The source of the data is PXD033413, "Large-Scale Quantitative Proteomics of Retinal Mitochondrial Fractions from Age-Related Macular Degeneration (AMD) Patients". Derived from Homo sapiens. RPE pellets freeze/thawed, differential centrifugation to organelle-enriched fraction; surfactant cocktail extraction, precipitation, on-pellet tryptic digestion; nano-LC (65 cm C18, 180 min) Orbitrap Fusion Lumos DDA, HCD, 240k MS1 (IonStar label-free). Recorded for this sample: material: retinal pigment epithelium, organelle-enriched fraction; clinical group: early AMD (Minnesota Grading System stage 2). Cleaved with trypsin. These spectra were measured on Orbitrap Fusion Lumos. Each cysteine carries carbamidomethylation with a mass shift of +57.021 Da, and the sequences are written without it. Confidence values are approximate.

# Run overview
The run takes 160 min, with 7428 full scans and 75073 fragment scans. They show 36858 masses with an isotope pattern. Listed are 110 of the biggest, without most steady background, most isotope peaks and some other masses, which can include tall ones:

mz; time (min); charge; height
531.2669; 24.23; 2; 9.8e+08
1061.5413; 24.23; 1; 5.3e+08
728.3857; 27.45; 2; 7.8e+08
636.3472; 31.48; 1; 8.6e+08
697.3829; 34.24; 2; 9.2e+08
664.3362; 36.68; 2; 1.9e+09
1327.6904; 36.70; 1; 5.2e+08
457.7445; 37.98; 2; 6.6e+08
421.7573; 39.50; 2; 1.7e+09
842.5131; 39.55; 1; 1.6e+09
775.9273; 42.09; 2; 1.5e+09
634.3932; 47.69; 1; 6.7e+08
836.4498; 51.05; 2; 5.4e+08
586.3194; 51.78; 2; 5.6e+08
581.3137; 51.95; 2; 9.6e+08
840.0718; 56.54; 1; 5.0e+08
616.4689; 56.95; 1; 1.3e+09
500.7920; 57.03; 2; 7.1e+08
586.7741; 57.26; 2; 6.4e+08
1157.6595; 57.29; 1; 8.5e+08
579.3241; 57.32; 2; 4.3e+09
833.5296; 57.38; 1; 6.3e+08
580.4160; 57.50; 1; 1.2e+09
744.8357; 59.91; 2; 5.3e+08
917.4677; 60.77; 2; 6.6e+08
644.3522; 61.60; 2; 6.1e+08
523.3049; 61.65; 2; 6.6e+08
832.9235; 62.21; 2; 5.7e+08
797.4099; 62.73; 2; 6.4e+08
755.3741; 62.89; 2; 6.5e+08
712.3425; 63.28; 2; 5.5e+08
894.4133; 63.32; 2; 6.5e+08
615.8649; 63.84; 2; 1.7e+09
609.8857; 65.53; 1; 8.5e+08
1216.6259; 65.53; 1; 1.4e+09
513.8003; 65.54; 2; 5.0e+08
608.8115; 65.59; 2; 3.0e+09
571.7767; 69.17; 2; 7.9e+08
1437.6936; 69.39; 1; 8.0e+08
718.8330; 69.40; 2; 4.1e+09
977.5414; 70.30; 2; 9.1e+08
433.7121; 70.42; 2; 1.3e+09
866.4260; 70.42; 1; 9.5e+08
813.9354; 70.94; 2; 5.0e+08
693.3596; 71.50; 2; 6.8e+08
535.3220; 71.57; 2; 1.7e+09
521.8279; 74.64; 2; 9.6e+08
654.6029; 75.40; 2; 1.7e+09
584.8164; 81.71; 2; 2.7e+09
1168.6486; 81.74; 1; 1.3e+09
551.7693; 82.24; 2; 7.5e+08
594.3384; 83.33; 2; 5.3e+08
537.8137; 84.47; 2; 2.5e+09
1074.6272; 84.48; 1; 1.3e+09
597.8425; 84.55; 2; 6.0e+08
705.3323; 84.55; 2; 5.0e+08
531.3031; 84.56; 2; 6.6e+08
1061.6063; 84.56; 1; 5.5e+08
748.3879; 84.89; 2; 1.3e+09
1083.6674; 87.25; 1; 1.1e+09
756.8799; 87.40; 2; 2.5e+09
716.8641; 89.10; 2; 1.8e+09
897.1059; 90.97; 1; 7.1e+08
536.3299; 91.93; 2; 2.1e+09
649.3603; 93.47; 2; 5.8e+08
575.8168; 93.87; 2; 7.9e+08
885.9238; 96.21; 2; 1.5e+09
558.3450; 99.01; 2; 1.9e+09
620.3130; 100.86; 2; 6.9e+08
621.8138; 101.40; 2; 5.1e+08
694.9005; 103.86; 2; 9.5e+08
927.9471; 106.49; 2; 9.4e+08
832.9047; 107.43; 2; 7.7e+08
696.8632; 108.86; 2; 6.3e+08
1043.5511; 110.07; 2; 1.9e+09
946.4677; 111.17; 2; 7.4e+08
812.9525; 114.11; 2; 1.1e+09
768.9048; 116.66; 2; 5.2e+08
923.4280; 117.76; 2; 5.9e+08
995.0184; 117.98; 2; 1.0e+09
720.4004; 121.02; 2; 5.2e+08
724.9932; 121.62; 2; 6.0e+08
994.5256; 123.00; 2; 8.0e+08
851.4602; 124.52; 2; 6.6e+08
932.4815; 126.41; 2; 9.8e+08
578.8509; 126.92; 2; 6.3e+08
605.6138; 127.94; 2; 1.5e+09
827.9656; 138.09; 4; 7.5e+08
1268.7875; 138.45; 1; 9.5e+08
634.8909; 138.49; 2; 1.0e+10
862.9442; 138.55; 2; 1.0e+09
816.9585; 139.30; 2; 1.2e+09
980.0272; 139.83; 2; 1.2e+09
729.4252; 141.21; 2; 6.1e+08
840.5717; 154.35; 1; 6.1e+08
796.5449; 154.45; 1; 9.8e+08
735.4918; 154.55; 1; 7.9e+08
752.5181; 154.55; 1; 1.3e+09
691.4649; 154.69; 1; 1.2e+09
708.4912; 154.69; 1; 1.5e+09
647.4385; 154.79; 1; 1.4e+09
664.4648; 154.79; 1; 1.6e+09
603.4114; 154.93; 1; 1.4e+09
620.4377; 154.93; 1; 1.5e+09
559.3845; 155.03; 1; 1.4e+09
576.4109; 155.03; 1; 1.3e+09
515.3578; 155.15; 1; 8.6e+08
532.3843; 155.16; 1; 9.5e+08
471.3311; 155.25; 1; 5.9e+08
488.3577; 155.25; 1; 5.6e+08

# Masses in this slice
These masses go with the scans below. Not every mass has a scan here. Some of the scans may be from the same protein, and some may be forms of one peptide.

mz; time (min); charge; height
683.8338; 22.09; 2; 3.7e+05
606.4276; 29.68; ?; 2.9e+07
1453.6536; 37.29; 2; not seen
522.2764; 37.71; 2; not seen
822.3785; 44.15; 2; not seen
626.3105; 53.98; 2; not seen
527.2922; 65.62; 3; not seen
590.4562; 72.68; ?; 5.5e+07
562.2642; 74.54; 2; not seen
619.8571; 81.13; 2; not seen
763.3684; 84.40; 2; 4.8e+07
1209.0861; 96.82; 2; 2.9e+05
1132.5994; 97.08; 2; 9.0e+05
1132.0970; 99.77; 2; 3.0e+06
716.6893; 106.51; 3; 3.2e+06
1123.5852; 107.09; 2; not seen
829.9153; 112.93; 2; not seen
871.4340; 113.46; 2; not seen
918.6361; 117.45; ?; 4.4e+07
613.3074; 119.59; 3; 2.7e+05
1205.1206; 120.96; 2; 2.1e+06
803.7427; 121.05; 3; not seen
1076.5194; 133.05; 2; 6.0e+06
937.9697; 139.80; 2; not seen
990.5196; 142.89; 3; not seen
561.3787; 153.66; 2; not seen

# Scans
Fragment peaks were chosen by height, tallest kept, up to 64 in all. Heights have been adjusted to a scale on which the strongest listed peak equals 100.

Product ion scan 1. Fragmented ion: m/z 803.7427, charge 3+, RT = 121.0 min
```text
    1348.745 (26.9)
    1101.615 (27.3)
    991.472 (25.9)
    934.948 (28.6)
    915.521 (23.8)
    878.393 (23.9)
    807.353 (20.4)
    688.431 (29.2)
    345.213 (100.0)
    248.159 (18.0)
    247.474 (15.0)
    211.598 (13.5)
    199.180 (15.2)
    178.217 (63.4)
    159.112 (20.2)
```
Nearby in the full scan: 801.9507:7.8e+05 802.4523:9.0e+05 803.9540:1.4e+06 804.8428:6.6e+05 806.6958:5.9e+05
Ion assignments: y2+ at 248.16 | y3+ at 345.21 | b8+ at 878.39 | y8+ at 915.52 | b9+ at 991.47 | y10+ at 1101.62
Putative peptide: FTIADSDQLPGYSVETNILPTK
Confidence in the match: 90%
From: Connector enhancer of kinase suppressor of ras 3 (CNKSR3, Q6P9H4) (or a close relative)

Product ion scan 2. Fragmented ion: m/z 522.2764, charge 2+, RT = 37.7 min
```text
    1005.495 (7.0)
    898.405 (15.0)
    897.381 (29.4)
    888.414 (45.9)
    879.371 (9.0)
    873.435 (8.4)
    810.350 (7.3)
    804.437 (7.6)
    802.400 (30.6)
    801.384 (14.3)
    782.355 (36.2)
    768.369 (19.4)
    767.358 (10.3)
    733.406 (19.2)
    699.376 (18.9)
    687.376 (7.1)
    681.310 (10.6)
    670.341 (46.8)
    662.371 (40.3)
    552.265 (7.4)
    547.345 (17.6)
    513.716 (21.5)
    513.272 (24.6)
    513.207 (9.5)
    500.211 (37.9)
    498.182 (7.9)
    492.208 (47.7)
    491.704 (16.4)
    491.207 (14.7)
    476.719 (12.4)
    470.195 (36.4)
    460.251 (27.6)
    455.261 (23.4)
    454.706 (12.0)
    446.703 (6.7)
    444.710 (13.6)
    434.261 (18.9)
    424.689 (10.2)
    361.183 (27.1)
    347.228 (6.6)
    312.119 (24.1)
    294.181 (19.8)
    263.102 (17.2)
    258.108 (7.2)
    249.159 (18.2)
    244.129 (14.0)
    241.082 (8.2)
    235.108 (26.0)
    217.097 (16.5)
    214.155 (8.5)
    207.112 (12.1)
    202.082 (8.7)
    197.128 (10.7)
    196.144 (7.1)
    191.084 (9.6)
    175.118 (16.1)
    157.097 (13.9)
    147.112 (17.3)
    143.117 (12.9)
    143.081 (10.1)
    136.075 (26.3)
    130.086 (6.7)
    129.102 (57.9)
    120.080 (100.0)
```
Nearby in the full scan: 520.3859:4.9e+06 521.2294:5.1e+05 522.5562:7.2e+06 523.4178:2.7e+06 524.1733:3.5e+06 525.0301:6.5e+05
Ion assignments: a2+ at 143.12 | y1+ at 175.12 | y3+ at 361.18 | prec-H2O++ at 513.27 | y7+ at 699.38 | y9+ at 873.44
Putative peptide: GLSSPLAGEGR
Confidence in the match: 65%
Alternative assignments: QLDNIVGER (20%)
The fragments do not clearly separate these candidates.
From: Solute carrier family 45 member 4 (SLC45A4, Q5BKX6), if the peptide is right

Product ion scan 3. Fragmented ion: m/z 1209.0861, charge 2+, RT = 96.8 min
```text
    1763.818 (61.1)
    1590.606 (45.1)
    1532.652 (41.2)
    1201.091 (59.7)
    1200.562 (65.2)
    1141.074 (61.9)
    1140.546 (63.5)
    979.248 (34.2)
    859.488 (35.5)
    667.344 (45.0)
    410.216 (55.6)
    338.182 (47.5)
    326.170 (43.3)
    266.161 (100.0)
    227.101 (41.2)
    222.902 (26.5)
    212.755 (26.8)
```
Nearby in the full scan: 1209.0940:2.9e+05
Ion assignments: internal-PE at 227.10 | b2+ at 266.16 | internal-PEV at 326.17 | y2+ at 338.18 | b4+ at 410.22 | y5+ at 667.34 | y20++ at 1140.55 | prec-NH3++ at 1200.56 | y15+ at 1763.82
Putative peptide: HKGSPFPEVAESVQQELESYR
Confidence in the match: 90%
From: Sec1 family domain-containing protein 1 (SCFD1, Q8WVM8)

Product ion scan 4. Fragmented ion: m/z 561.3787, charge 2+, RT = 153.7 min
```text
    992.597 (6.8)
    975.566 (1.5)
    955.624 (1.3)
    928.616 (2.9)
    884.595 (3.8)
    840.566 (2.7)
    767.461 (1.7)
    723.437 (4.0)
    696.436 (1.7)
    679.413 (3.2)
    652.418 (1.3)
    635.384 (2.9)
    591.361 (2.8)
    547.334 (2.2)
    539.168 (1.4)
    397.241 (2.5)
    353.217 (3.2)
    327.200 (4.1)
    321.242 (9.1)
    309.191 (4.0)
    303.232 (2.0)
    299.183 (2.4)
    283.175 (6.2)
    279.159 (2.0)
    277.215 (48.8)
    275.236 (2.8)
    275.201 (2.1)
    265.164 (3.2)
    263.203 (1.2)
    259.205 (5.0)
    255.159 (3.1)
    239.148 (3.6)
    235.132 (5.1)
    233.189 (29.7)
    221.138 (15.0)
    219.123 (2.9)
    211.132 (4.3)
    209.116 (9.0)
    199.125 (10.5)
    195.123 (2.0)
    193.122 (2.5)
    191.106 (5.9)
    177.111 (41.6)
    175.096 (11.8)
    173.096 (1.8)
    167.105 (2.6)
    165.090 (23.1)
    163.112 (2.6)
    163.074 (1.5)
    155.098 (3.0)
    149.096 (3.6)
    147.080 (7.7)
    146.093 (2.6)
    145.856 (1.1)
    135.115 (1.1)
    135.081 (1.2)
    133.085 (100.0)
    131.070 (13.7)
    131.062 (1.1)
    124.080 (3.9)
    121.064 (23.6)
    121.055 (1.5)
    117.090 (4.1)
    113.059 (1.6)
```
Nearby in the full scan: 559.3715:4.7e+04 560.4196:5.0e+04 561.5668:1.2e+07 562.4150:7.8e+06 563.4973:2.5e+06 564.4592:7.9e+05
Ion assignments: y7+ at 840.57
Putative peptide: LPALVALRLR
Confidence in the match: 35%
From: Leucine-rich repeat and immunoglobulin-like domain-containing nogo receptor-interacting protein 4 (LINGO4, Q6UY18), if the peptide is right

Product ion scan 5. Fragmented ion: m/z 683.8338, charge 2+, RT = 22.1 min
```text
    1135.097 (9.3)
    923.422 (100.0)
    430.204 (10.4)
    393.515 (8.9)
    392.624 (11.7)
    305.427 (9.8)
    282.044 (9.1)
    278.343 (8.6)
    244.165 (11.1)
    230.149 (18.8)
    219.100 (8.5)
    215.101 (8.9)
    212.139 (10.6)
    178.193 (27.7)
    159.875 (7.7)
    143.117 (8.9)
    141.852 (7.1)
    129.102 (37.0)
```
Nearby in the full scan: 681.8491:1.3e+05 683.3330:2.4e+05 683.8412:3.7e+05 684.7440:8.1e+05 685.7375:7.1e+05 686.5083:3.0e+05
Ion assignments: b2+ at 215.10 | y9+ at 923.42
Putative peptide: VDTKPSATSSSMR
Confidence in the match: 60%
From: Solute carrier family 45 member 4 (SLC45A4, Q5BKX6), if the peptide is right

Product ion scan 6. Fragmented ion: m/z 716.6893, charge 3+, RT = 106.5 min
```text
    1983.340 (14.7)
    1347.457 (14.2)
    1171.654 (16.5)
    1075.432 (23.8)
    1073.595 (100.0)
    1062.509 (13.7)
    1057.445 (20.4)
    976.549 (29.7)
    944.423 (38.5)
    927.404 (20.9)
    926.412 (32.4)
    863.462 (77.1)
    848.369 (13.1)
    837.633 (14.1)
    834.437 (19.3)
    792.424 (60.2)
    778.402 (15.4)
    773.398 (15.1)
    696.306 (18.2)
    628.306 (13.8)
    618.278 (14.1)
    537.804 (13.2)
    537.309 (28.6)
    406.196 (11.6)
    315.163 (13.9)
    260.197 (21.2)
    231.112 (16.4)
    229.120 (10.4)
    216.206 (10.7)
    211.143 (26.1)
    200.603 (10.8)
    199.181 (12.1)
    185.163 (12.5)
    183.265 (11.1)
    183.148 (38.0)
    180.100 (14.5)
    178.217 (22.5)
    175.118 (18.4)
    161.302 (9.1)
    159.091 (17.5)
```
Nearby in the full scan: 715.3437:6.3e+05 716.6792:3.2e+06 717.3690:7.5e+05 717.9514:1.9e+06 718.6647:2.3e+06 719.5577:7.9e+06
Ion assignments: internal-PL-CO at 183.15 | internal-PL at 211.14 | y2+ at 260.20 | y11++ at 537.31 | b7+ at 696.31 | y8+ at 792.42 | y9+ at 863.46 | b9-H2O+ at 926.41 | b9-NH3+ at 927.40 | b9+ at 944.42 | y10+ at 976.55 | b10-H2O+ at 1057.45 | y11+ at 1073.60
Putative peptide: GTHSQGQFTMPLAGMSLGSLK
Confidence in the match: 90%
From: Intermembrane lipid transfer protein VPS13D (VPS13D, Q5THJ4)

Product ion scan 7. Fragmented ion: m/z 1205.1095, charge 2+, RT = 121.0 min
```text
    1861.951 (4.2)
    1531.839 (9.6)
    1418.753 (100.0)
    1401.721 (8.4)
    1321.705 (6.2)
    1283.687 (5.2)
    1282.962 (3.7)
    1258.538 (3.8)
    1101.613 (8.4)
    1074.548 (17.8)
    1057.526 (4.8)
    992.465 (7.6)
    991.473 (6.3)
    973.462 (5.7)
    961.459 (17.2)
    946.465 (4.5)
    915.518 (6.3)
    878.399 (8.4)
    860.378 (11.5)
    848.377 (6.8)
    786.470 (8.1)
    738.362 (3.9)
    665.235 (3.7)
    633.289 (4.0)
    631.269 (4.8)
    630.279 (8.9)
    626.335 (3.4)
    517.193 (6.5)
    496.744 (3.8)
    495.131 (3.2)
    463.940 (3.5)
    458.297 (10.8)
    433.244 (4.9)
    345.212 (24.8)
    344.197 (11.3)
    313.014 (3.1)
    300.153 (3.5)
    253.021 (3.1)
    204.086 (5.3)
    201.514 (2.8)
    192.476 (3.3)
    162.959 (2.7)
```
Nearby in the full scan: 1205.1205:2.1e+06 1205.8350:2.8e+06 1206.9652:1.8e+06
Same neutral mass as scan 1, in a different charge state and at about the same time. The peaks in common include scan 1's b9+, y3+, y8+ and y10+.
Ion assignments: internal-IAD at 300.15 | b3-H2O+ at 344.20 | y3+ at 345.21 | b4+ at 433.24 | y4+ at 458.30 | internal-PGYSVE at 633.29 | y7+ at 786.47 | b8-H2O+ at 860.38 | y8+ at 915.52 | b9-H2O+ at 973.46 | b9+ at 991.47 | y10+ at 1101.61 | y12+ at 1321.71 | y13-NH3+ at 1401.72 | y13+ at 1418.75 | y14+ at 1531.84 | y17+ at 1861.95
Putative peptide: FTIADSDQLPGYSVETNILPTK
Confidence in the match: 90%
From: Connector enhancer of kinase suppressor of ras 3 (CNKSR3, Q6P9H4) (or a close relative)

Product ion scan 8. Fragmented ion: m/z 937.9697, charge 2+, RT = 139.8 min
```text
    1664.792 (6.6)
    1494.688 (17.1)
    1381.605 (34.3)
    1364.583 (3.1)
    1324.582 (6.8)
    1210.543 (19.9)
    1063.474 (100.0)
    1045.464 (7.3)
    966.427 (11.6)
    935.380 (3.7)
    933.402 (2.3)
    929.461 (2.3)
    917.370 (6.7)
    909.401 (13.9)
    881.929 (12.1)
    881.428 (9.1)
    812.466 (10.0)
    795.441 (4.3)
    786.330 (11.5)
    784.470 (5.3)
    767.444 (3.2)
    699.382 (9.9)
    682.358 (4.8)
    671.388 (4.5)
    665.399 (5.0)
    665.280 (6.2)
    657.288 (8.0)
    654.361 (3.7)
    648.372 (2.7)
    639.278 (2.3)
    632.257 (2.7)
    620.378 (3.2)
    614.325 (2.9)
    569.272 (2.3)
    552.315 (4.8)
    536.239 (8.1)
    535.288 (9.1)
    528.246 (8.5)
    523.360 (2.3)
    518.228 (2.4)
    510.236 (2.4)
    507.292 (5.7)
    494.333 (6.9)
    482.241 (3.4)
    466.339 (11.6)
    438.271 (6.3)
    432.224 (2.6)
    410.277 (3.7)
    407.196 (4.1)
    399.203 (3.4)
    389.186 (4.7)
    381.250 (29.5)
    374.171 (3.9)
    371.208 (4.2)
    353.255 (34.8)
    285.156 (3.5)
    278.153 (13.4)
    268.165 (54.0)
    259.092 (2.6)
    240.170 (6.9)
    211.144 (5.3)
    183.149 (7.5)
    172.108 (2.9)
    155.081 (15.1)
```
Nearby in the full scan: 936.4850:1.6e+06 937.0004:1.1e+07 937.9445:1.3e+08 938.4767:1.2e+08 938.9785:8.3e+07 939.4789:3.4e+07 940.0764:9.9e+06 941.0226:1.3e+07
Ion assignments: internal-PG at 155.08 | a2+ at 183.15 | b2+ at 211.14 | a3+ at 240.17 | internal-EE at 259.09 | b3+ at 268.17 | y2+ at 278.15 | internal-LGN at 285.16 | a4+ at 353.26 | internal-PFE at 374.17 | b4+ at 381.25 | y3-H2O+ at 389.19 | internal-FPGP at 399.20 | y3+ at 407.20 | internal-LGNF at 432.22 | internal-PGLLG at 438.27 | a5+ at 466.34 | b5+ at 494.33 | y4-H2O+ at 518.23 | internal-PGPFE at 528.25 | y4+ at 536.24 | internal-PGLLGN at 552.32 | internal-PFEEE at 632.26 | b7-NH3+ at 648.37 | internal-PGPFEE at 657.29 | y5+ at 665.28 | b7+ at 665.40 | a8+ at 784.47 | b8-NH3+ at 795.44 | b8+ at 812.47 | y16++ at 881.43 | y16++ M+1 at 881.93 | y7+ at 909.40 | prec-NH3++ at 929.46 | y8+ at 966.43 | y9-H2O+ at 1045.46 | y9+ at 1063.47 | y10+ at 1210.54 | y11+ at 1324.58 | y12-NH3+ at 1364.58 | y12+ at 1381.61 | y13+ at 1494.69 | y15+ at 1664.79
Putative peptide: LPGLLGNFPGPFEEEMK
Confidence in the match: 99%
From: Acid ceramidase (ASAH1, Q13510)

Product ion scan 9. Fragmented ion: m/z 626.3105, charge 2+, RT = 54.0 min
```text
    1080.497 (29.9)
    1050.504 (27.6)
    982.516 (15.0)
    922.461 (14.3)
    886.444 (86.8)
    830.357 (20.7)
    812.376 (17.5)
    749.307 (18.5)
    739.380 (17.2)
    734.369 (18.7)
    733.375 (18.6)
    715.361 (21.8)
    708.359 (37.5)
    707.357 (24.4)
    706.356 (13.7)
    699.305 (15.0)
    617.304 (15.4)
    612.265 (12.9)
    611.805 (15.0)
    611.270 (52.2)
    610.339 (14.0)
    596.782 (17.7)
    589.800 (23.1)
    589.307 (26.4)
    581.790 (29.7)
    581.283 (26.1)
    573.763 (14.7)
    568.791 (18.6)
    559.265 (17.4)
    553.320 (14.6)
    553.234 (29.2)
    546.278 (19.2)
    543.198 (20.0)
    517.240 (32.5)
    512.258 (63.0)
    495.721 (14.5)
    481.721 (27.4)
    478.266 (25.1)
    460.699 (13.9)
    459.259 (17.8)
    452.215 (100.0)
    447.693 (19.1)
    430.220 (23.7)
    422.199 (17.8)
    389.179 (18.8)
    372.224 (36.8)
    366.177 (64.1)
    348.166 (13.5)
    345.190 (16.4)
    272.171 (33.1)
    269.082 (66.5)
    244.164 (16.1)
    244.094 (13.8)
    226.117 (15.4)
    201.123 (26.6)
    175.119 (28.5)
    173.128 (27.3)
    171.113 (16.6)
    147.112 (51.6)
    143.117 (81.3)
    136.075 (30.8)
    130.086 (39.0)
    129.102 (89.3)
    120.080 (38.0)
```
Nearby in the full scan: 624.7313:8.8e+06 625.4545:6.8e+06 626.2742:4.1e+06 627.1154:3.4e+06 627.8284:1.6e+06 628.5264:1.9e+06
Ion assignments: Imm-F at 120.08 | y1-H2O+ at 129.10 | y1-NH3+ at 130.09 | y1+ at 147.11 | a2+ at 201.12 | b3-H2O+ at 348.17 | b3+ at 366.18 | y8++ at 512.26 | y4+ at 553.32 | y9++ at 568.79 | y5+ at 610.34 | prec-H2O++ at 617.30 | b6+ at 699.31 | y6+ at 739.38 | b7+ at 830.36 | y7+ at 886.44
Putative peptide: DLHFEGMFKK
Confidence in the match: 99%
From: ER membrane protein complex subunit 3 (EMC3, Q9P0I2)

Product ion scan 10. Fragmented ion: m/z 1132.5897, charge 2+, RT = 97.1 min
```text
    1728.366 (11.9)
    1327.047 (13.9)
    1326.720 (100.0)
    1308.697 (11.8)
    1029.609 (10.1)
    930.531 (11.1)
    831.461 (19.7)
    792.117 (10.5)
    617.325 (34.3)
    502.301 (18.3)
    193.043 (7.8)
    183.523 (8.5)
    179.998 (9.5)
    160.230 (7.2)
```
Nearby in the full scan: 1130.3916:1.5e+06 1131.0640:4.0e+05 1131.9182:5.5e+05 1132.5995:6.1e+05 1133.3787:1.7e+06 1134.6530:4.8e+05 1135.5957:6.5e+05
Ion assignments: y4+ at 502.30 | y5+ at 617.33 | y7+ at 831.46 | y8+ at 930.53 | y9+ at 1029.61 | y12+ at 1326.72
Putative peptide: VLNGPEGDGVPEAVVTLN[+0.9840]NQIK
Confidence in the match: 85%
From: BOS complex subunit NOMO2 (NOMO2, Q5JPE7) (or a close relative)

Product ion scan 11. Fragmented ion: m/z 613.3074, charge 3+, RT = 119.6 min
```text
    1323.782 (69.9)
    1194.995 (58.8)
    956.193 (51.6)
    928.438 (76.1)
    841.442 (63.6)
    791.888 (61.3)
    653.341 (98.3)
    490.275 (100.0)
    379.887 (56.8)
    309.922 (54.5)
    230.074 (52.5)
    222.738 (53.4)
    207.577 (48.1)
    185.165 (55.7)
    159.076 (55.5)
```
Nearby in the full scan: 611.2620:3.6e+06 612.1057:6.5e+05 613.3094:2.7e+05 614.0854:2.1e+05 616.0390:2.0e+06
Ion assignments: b2+ at 159.08 | internal-PALAH at 490.28 | internal-PALAHY at 653.34 | y13++ at 791.89 | y7+ at 928.44
Putative peptide: ASPALAHYVYDFLENK
Confidence in the match: 60%
From: Sorting nexin-13 (SNX13, Q9Y5W8), if the peptide is right

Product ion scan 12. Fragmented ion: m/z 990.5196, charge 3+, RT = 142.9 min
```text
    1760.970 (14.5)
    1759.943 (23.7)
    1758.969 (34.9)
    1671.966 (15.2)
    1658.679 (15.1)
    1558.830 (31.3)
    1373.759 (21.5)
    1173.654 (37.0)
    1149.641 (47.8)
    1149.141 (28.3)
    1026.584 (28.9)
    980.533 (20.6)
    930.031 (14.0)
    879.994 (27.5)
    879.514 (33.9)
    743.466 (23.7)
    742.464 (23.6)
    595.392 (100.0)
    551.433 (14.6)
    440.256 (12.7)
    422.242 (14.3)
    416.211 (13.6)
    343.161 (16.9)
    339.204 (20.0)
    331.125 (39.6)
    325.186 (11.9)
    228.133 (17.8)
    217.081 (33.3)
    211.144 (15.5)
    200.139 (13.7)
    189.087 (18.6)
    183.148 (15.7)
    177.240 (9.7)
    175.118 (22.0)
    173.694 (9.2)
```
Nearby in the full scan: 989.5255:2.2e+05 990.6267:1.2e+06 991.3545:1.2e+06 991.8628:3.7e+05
Ion assignments: y1+ at 175.12 | internal-PI-CO at 183.15 | a2+ at 189.09 | internal-NL-CO at 200.14 | internal-PI at 211.14 | b2+ at 217.08 | internal-NL at 228.13 | internal-NPI at 325.19 | b3+ at 331.13 | internal-PIQ at 339.20 | internal-NLD at 343.16 | internal-QTVS at 416.21 | y7++ at 440.26 | y5+ at 595.39 | y6+ at 742.46 | y7+ at 879.51 | y15++ at 879.99 | y8+ at 1026.58 | y20++ at 1149.14 | y20++ M+1 at 1149.64 | y9+ at 1173.65 | y11+ at 1373.76 | y13+ at 1558.83 | y15+ at 1758.97
Putative peptide: SENLDNPIQTVSLGQSLFFHFPPLLR
Confidence in the match: 99%
From: BOS complex subunit NOMO2 (NOMO2, Q5JPE7) (or a close relative)

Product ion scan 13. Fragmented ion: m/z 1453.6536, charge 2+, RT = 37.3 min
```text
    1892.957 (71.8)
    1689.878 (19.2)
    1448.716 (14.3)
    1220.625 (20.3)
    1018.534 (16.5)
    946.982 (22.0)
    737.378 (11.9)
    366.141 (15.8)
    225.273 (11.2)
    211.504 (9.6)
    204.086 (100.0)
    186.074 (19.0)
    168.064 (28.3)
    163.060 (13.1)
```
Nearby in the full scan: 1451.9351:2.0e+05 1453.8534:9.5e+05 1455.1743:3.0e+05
Ion assignments: none
Putative peptide: none found

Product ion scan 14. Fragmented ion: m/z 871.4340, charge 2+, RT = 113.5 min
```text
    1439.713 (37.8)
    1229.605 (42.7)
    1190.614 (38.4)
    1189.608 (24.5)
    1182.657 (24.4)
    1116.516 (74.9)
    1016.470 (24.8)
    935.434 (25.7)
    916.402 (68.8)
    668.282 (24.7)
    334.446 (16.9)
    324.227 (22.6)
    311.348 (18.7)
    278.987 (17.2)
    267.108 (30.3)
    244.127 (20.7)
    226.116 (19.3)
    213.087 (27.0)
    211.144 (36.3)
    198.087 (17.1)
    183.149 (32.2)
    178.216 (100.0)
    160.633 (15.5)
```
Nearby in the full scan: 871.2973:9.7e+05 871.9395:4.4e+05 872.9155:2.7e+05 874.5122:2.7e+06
Ion assignments: b3-H2O+ at 198.09 | internal-PLI at 324.23 | y6+ at 668.28 | y8+ at 916.40 | y10+ at 1116.52 | b12+ at 1189.61 | y11+ at 1229.61 | y13+ at 1439.71
Putative peptide: GASSPLITVFTDDKGAY
Confidence in the match: 90%
From: BOS complex subunit NOMO2 (NOMO2, Q5JPE7) (or a close relative)

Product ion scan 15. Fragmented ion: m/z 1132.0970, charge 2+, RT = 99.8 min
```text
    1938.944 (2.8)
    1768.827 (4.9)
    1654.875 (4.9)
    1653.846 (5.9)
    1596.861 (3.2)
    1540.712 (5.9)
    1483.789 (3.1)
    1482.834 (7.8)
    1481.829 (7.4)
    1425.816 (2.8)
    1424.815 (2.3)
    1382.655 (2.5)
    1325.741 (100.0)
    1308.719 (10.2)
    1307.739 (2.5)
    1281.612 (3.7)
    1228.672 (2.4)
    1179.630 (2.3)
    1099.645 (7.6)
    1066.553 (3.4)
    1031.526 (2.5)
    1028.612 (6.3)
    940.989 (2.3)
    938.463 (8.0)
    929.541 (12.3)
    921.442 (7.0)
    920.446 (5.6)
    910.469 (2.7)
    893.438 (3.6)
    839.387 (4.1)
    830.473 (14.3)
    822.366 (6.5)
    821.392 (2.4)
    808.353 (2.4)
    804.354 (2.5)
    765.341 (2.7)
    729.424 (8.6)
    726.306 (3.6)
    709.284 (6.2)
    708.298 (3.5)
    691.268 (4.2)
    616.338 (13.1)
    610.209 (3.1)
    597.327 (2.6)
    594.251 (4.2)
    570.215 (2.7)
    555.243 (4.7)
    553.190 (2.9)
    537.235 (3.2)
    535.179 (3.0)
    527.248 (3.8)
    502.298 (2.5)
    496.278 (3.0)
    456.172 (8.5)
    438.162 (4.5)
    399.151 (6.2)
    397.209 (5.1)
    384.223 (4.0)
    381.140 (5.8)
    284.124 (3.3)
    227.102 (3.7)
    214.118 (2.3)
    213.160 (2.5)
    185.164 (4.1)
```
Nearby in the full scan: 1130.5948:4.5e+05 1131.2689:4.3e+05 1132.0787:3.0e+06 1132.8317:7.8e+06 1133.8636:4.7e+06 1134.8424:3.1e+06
Compared with scan 10, this peptide measures about 0.99 Da lighter. The peaks in common include that scan's y4+. Moved by the same mass: scan 10's y5+ to 616.34, y7+ to 830.47, y8+ to 929.54, y9+ to 1028.61, y12+ to 1325.74.
Ion assignments: a2+ at 185.16 | b2+ at 213.16 | internal-PE at 227.10 | internal-GPE at 284.12 | b4+ at 384.22 | internal-VPEA at 397.21 | internal-PEGD at 399.15 | internal-PEGDG at 456.17 | internal-PEAVV at 496.28 | y4+ at 502.30 | internal-PEGDGV at 555.24 | internal-PEAVVT at 597.33 | y5+ at 616.34 | y6+ at 729.42 | b8-NH3+ at 765.34 | b9-NH3+ at 822.37 | y7+ at 830.47 | b9+ at 839.39 | b10-H2O+ at 920.45 | y8+ at 929.54 | b10+ at 938.46 | y9+ at 1028.61 | y10+ at 1099.65 | y12-H2O+ at 1307.74 | y12-NH3+ at 1308.72 | y12+ at 1325.74 | y13+ at 1424.82 | y13+ M+1 at 1425.82 | y14+ at 1481.83 | y14+ M+1 at 1482.83 | y15+ at 1596.86
Putative peptide: VLNGPEGDGVPEAVVTLNNQIK
Confidence in the match: 99%
From: BOS complex subunit NOMO2 (NOMO2, Q5JPE7) (or a close relative)

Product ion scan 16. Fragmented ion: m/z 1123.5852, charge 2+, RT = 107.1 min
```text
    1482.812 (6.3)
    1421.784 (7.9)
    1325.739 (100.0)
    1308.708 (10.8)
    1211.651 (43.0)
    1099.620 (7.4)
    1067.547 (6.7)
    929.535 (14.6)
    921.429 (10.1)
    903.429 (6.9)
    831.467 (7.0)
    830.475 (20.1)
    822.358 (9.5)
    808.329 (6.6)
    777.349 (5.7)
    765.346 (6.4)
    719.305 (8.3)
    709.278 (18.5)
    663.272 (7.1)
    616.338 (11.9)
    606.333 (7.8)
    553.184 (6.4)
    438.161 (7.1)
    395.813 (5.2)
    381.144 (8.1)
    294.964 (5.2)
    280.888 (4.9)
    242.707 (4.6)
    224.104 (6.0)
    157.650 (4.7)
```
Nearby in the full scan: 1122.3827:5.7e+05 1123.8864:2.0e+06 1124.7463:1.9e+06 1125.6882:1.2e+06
Ion assignments: y11-NH3++ at 606.33 | y5+ at 616.34 | b8+ at 765.35 | b9+ at 822.36 | y7+ at 830.48 | b10-H2O+ at 903.43 | b10+ at 921.43 | y8+ at 929.54 | y11-NH3+ at 1211.65 | y12-NH3+ at 1308.71 | y12+ at 1325.74
Putative peptide: VLN[-17.0265]GPEGDGVPEAVVTLNNQIK
Confidence in the match: 35%
From: BOS complex subunit NOMO2 (NOMO2, Q5JPE7) (or a close relative), if the peptide is right

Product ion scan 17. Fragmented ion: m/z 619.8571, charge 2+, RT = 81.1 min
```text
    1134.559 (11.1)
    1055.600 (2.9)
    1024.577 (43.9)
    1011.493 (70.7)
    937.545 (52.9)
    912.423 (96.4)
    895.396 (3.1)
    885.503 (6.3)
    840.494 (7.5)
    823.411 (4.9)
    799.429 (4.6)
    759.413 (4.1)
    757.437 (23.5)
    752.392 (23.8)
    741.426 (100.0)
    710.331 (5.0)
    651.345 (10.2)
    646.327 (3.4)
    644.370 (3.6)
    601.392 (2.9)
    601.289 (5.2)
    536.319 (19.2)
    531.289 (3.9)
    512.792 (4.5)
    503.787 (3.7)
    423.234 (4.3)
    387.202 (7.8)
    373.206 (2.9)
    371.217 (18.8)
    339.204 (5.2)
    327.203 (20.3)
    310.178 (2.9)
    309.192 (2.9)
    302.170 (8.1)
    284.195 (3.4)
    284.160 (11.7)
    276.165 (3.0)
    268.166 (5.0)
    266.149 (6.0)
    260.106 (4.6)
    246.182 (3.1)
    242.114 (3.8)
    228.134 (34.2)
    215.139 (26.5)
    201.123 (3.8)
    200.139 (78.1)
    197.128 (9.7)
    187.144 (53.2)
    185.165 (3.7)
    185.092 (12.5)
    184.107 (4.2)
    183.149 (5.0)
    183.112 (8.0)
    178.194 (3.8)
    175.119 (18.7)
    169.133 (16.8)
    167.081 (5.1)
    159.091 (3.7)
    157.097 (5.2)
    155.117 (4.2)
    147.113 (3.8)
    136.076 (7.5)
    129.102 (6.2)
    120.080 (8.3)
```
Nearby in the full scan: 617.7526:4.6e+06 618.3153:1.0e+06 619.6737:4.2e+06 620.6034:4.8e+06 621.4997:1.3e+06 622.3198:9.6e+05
Ion assignments: y1+ at 175.12 | a2+ at 187.14 | b2-H2O+ at 197.13 | b2+ at 215.14 | b3-H2O+ at 284.16 | b3+ at 302.17 | internal-PLQ at 339.20 | y6++ at 371.22 | y9-H2O++ at 503.79 | y9++ at 512.79 | y4+ at 531.29 | y5+ at 644.37 | y6+ at 741.43 | y7+ at 840.49 | y8+ at 937.55 | y9+ at 1024.58
Putative peptide: TLSPVPLQLDR
Confidence in the match: 99%
From: Arylsulfatase L (ARSL, P51690)
Likely also present: NLVCTDLFTR, charge 2, m/z 619.81; its peaks: b2+ at 228.13 | y2+ at 276.17 | b3+ at 327.20 | y3+ at 423.23 | y4+ at 536.32 | y5+ at 651.35 | y6+ at 752.39 | y7+ at 912.42 | y8+ at 1011.49

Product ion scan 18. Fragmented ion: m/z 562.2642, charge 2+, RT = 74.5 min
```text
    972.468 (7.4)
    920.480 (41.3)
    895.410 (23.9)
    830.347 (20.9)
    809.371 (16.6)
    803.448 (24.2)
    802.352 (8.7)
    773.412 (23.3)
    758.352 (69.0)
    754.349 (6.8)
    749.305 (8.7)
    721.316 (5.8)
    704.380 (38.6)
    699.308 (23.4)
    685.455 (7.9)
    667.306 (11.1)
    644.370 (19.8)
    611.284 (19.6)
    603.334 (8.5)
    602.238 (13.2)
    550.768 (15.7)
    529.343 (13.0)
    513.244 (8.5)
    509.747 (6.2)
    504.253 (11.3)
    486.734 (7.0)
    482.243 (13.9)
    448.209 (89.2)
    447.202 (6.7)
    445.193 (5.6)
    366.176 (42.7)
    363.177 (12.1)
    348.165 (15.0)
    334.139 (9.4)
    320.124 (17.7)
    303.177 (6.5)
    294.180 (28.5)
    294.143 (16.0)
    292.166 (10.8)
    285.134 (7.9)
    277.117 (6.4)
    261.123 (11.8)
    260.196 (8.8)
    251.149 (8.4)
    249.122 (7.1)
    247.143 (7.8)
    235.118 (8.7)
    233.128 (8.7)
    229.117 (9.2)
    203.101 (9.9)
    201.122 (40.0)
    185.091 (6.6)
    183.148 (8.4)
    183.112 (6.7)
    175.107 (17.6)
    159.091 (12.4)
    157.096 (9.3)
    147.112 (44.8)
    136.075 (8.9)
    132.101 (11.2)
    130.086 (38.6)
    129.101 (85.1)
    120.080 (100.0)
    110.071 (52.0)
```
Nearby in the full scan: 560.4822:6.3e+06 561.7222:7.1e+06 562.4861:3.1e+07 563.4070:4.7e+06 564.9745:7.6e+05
Relative to scan 9, this peptide measures about 128.09 Da lighter. The peaks in common include that scan's b3+, b6+, b7+ and y1+. Shifted by that mass, divided by the ion's charge: scan 9's y5+ to 482.24 (y4+ here), y6+ to 611.28 (y5+ here), y7+ to 758.35 (y6+ here), y8++ to 448.21 (y7++ here).
Ion assignments: Imm-H at 110.07 | Imm-F at 120.08 | y1-H2O+ at 129.10 | y1-NH3+ at 130.09 | y1+ at 147.11 | a2+ at 201.12 | b2+ at 229.12 | internal-FE-CO at 249.12 | internal-LH at 251.15 | internal-FE at 277.12 | internal-HF at 285.13 | y2+ at 294.18 | internal-FEG at 334.14 | b3-H2O+ at 348.17 | b3+ at 366.18 | y7++ at 448.21 | y4+ at 482.24 | b4+ at 513.24 | y5+ at 611.28 | b6+ at 699.31 | y6+ at 758.35 | a7+ at 802.35 | b7+ at 830.35 | y7+ at 895.41
Putative peptide: DLHFEGMFK
Confidence in the match: 99%
From: ER membrane protein complex subunit 3 (EMC3, Q9P0I2)

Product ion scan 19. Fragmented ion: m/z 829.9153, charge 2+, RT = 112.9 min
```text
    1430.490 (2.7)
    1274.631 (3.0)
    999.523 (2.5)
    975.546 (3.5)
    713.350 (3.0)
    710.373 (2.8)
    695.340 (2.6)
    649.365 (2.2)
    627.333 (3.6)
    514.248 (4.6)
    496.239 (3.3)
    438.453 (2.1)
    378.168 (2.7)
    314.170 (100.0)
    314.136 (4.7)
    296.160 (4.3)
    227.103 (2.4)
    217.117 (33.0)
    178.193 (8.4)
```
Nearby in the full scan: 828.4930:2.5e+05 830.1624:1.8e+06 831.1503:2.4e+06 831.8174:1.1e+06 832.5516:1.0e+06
Ion assignments: y2+ at 217.12 | internal-PE at 227.10 | y3-H2O+ at 296.16 | internal-PES at 314.14 | y3+ at 314.17 | internal-TFE at 378.17 | internal-PESSL at 514.25 | internal-PESSLI at 627.33 | b8-H2O+ at 695.34 | b8+ at 713.35 | b13+ at 1274.63
Putative peptide: GAAPESSLITFEAAPPT
Confidence in the match: 90%
From: Transmembrane protein 115 (TMEM115, Q12893)

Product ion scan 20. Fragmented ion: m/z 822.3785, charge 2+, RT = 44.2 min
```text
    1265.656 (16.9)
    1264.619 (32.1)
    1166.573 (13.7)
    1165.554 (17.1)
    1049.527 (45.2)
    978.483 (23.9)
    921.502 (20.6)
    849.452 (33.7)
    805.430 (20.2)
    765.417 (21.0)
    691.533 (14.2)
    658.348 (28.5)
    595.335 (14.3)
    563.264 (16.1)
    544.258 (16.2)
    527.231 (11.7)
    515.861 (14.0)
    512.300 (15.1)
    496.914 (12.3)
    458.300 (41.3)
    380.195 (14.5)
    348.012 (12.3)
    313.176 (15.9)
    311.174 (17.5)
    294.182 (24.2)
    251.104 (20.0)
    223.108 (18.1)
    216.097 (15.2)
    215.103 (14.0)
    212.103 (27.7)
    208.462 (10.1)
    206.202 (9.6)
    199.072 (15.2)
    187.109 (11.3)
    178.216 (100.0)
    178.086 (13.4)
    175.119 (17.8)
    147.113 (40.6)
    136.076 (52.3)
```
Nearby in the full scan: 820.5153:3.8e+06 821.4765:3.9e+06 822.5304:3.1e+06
Ion assignments: Imm-Y at 136.08 | y1+ at 147.11 | a2+ at 223.11 | b2+ at 251.10 | y2+ at 294.18 | y7+ at 849.45 | y8+ at 978.48 | y9+ at 1049.53 | y11+ at 1264.62
Putative peptide: YSESQAEGQEQLFK
Confidence in the match: 99%
From: Intermembrane lipid transfer protein VPS13D (VPS13D, Q5THJ4)

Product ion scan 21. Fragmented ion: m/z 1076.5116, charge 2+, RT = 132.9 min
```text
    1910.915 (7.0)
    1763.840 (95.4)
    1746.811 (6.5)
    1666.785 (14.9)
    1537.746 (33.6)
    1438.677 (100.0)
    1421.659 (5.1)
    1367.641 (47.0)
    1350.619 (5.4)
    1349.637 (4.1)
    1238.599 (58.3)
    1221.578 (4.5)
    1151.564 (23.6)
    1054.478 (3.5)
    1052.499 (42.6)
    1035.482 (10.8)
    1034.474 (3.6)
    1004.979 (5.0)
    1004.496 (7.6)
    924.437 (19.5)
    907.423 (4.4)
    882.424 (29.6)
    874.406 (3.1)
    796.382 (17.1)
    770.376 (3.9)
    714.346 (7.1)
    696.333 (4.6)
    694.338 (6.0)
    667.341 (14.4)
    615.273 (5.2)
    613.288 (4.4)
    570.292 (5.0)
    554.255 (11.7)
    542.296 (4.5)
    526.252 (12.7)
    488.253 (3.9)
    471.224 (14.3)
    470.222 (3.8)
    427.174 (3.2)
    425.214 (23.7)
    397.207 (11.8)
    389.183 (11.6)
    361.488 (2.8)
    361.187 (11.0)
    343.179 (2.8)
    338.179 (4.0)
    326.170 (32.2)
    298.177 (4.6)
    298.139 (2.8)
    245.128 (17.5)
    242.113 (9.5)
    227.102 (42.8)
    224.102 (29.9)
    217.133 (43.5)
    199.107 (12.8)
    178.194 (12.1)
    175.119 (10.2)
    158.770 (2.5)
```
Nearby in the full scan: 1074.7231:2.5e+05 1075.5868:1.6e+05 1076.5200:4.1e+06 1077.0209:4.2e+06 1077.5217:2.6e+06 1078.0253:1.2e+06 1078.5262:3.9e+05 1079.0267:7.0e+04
Compared with scan 3, this peptide measures about 265.15 Da lighter. Recurring here: scan 3's y2+, y5+ and y15+.
Ion assignments: y1+ at 175.12 | internal-PE-CO at 199.11 | internal-PF-CO at 217.13 | b3-H2O+ at 224.10 | internal-PE at 227.10 | b3+ at 242.11 | internal-PF at 245.13 | internal-PEV at 326.17 | y2+ at 338.18 | a4+ at 361.19 | b4+ at 389.18 | internal-PEVA at 397.21 | y3+ at 425.21 | internal-PFPE at 471.22 | internal-PEVAE at 526.25 | y4+ at 554.26 | internal-PFPEV at 570.29 | b6+ at 615.27 | y5+ at 667.34 | b7-H2O+ at 696.33 | b7+ at 714.35 | y6+ at 796.38 | y15++ at 882.42 | y7+ at 924.44 | y8+ at 1052.50 | y9+ at 1151.56 | y10-NH3+ at 1221.58 | y10+ at 1238.60 | y11-H2O+ at 1349.64 | y11-NH3+ at 1350.62 | y11+ at 1367.64 | y12-NH3+ at 1421.66 | y12+ at 1438.68 | y13+ at 1537.75 | y14+ at 1666.79 | y15-NH3+ at 1746.81 | y15+ at 1763.84 | y16+ at 1910.92
Putative peptide: GSPFPEVAESVQQELESYR
Confidence in the match: 99%
From: Sec1 family domain-containing protein 1 (SCFD1, Q8WVM8)

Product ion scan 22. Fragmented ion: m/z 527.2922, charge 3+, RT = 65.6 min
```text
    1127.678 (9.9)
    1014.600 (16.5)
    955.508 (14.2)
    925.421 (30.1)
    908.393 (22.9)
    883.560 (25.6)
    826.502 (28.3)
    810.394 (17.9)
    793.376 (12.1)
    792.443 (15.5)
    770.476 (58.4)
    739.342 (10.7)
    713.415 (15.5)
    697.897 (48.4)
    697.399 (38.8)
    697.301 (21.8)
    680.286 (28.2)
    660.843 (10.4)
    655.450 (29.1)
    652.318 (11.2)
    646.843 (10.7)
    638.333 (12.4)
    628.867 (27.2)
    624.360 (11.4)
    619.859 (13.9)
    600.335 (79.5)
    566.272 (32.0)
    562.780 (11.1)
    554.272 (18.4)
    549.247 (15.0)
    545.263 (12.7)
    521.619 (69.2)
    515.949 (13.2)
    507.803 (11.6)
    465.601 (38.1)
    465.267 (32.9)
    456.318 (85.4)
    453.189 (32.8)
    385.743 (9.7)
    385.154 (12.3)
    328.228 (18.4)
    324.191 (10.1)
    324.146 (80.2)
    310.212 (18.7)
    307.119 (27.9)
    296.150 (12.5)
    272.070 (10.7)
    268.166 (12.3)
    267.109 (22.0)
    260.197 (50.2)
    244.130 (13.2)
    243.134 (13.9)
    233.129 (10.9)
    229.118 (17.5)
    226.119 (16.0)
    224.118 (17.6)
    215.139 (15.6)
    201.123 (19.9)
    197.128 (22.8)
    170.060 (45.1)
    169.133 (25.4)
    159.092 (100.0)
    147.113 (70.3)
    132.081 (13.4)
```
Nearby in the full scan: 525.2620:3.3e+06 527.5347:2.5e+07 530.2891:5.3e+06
Ion assignments: y1+ at 147.11 | Imm-W at 159.09 | internal-PV-CO at 169.13 | internal-PV at 197.13 | internal-LD-CO at 201.12 | internal-EL-CO at 215.14 | internal-LD at 229.12 | internal-EL at 243.13 | internal-DK at 244.13 | y2+ at 260.20 | internal-HE at 267.11 | internal-APV at 268.17 | a2+ at 296.15 | internal-PVL at 310.21 | b2+ at 324.15 | y6++ at 328.23 | y7++ at 385.74 | b3+ at 453.19 | y4+ at 456.32 | y12+++ at 465.27 | y12+++ M+1 at 465.60 | y9++ at 507.80 | prec-NH3+++ at 521.62 | b9-NH3++ at 554.27 | b9++ at 562.78 | b4+ at 566.27 | y11-H2O++ at 619.86 | y11++ at 628.87 | y6+ at 655.45 | b11++ at 660.84 | y12++ at 697.40 | y12++ M+1 at 697.90 | y7+ at 770.48 | b6+ at 810.39 | y8+ at 883.56 | b7+ at 925.42 | y9+ at 1014.60 | y10+ at 1127.68
Putative peptide: WHELMLDKAPVLK
Confidence in the match: 99%
From: Acid ceramidase (ASAH1, Q13510)

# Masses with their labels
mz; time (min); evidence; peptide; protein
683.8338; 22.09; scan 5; VDTKPSATSSSMR (uncertain); SLC45A4, if the peptide is right
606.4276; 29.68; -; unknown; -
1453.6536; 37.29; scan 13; unknown; -
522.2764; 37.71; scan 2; GLSSPLAGEGR (uncertain); SLC45A4, if the peptide is right
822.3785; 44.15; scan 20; YSESQAEGQEQLFK; VPS13D
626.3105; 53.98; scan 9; DLHFEGMFKK; EMC3
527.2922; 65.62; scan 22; WHELMLDKAPVLK; ASAH1
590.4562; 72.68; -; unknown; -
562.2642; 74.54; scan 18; DLHFEGMFK; EMC3
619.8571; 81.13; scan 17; TLSPVPLQLDR; ARSL
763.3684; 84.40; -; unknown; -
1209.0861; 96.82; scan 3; HKGSPFPEVAESVQQELESYR; SCFD1
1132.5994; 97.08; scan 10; VLNGPEGDGVPEAVVTLN[+0.9840]NQIK; NOMO2 (or a close relative)
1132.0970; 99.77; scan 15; VLNGPEGDGVPEAVVTLNNQIK; NOMO2 (or a close relative)
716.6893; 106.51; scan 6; GTHSQGQFTMPLAGMSLGSLK; VPS13D
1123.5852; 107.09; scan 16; VLN[-17.0265]GPEGDGVPEAVVTLNNQIK (only a guess); NOMO2 (or a close relative), if the peptide is right
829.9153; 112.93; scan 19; GAAPESSLITFEAAPPT; TMEM115
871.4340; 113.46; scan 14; GASSPLITVFTDDKGAY; NOMO2 (or a close relative)
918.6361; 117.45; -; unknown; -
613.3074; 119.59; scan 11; ASPALAHYVYDFLENK (uncertain); SNX13, if the peptide is right
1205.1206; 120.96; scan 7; FTIADSDQLPGYSVETNILPTK; CNKSR3 (or a close relative)
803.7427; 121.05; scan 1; FTIADSDQLPGYSVETNILPTK; CNKSR3 (or a close relative)
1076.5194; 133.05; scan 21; GSPFPEVAESVQQELESYR; SCFD1
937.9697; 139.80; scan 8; LPGLLGNFPGPFEEEMK; ASAH1
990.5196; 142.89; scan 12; SENLDNPIQTVSLGQSLFFHFPPLLR; NOMO2 (or a close relative)
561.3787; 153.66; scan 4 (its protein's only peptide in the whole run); LPALVALRLR (only a guess); LINGO4, if the peptide is right (rests on one peptide)

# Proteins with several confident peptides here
- Scans 3 and 21: 2 peptides of Sec1 family domain-containing protein 1 (SCFD1, Q8WVM8). These scans cover residues 329-349 of its 642 residues.
- Scans 6 and 20: 2 peptides of Intermembrane lipid transfer protein VPS13D (VPS13D, Q5THJ4). These scans cover residues 2099-2119 and 4243-4256 of its 4388 residues.
- Scans 8 and 22: 2 peptides of Acid ceramidase (ASAH1, Q13510). These scans cover residues 62-74 and 101-117 of its 395 residues.
- Scans 9 and 18: 2 peptides of ER membrane protein complex subunit 3 (EMC3, Q9P0I2). These scans cover residues 245-254 of its 261 residues.
- Scans 10, 12, 14 and 15: 3 peptides of BOS complex subunit NOMO2 (NOMO2, Q5JPE7). These scans cover residues 335-356, 822-838 and 1080-1105 of its 1267 residues. Each could also come from a close relative. Scan 16 may belong here too.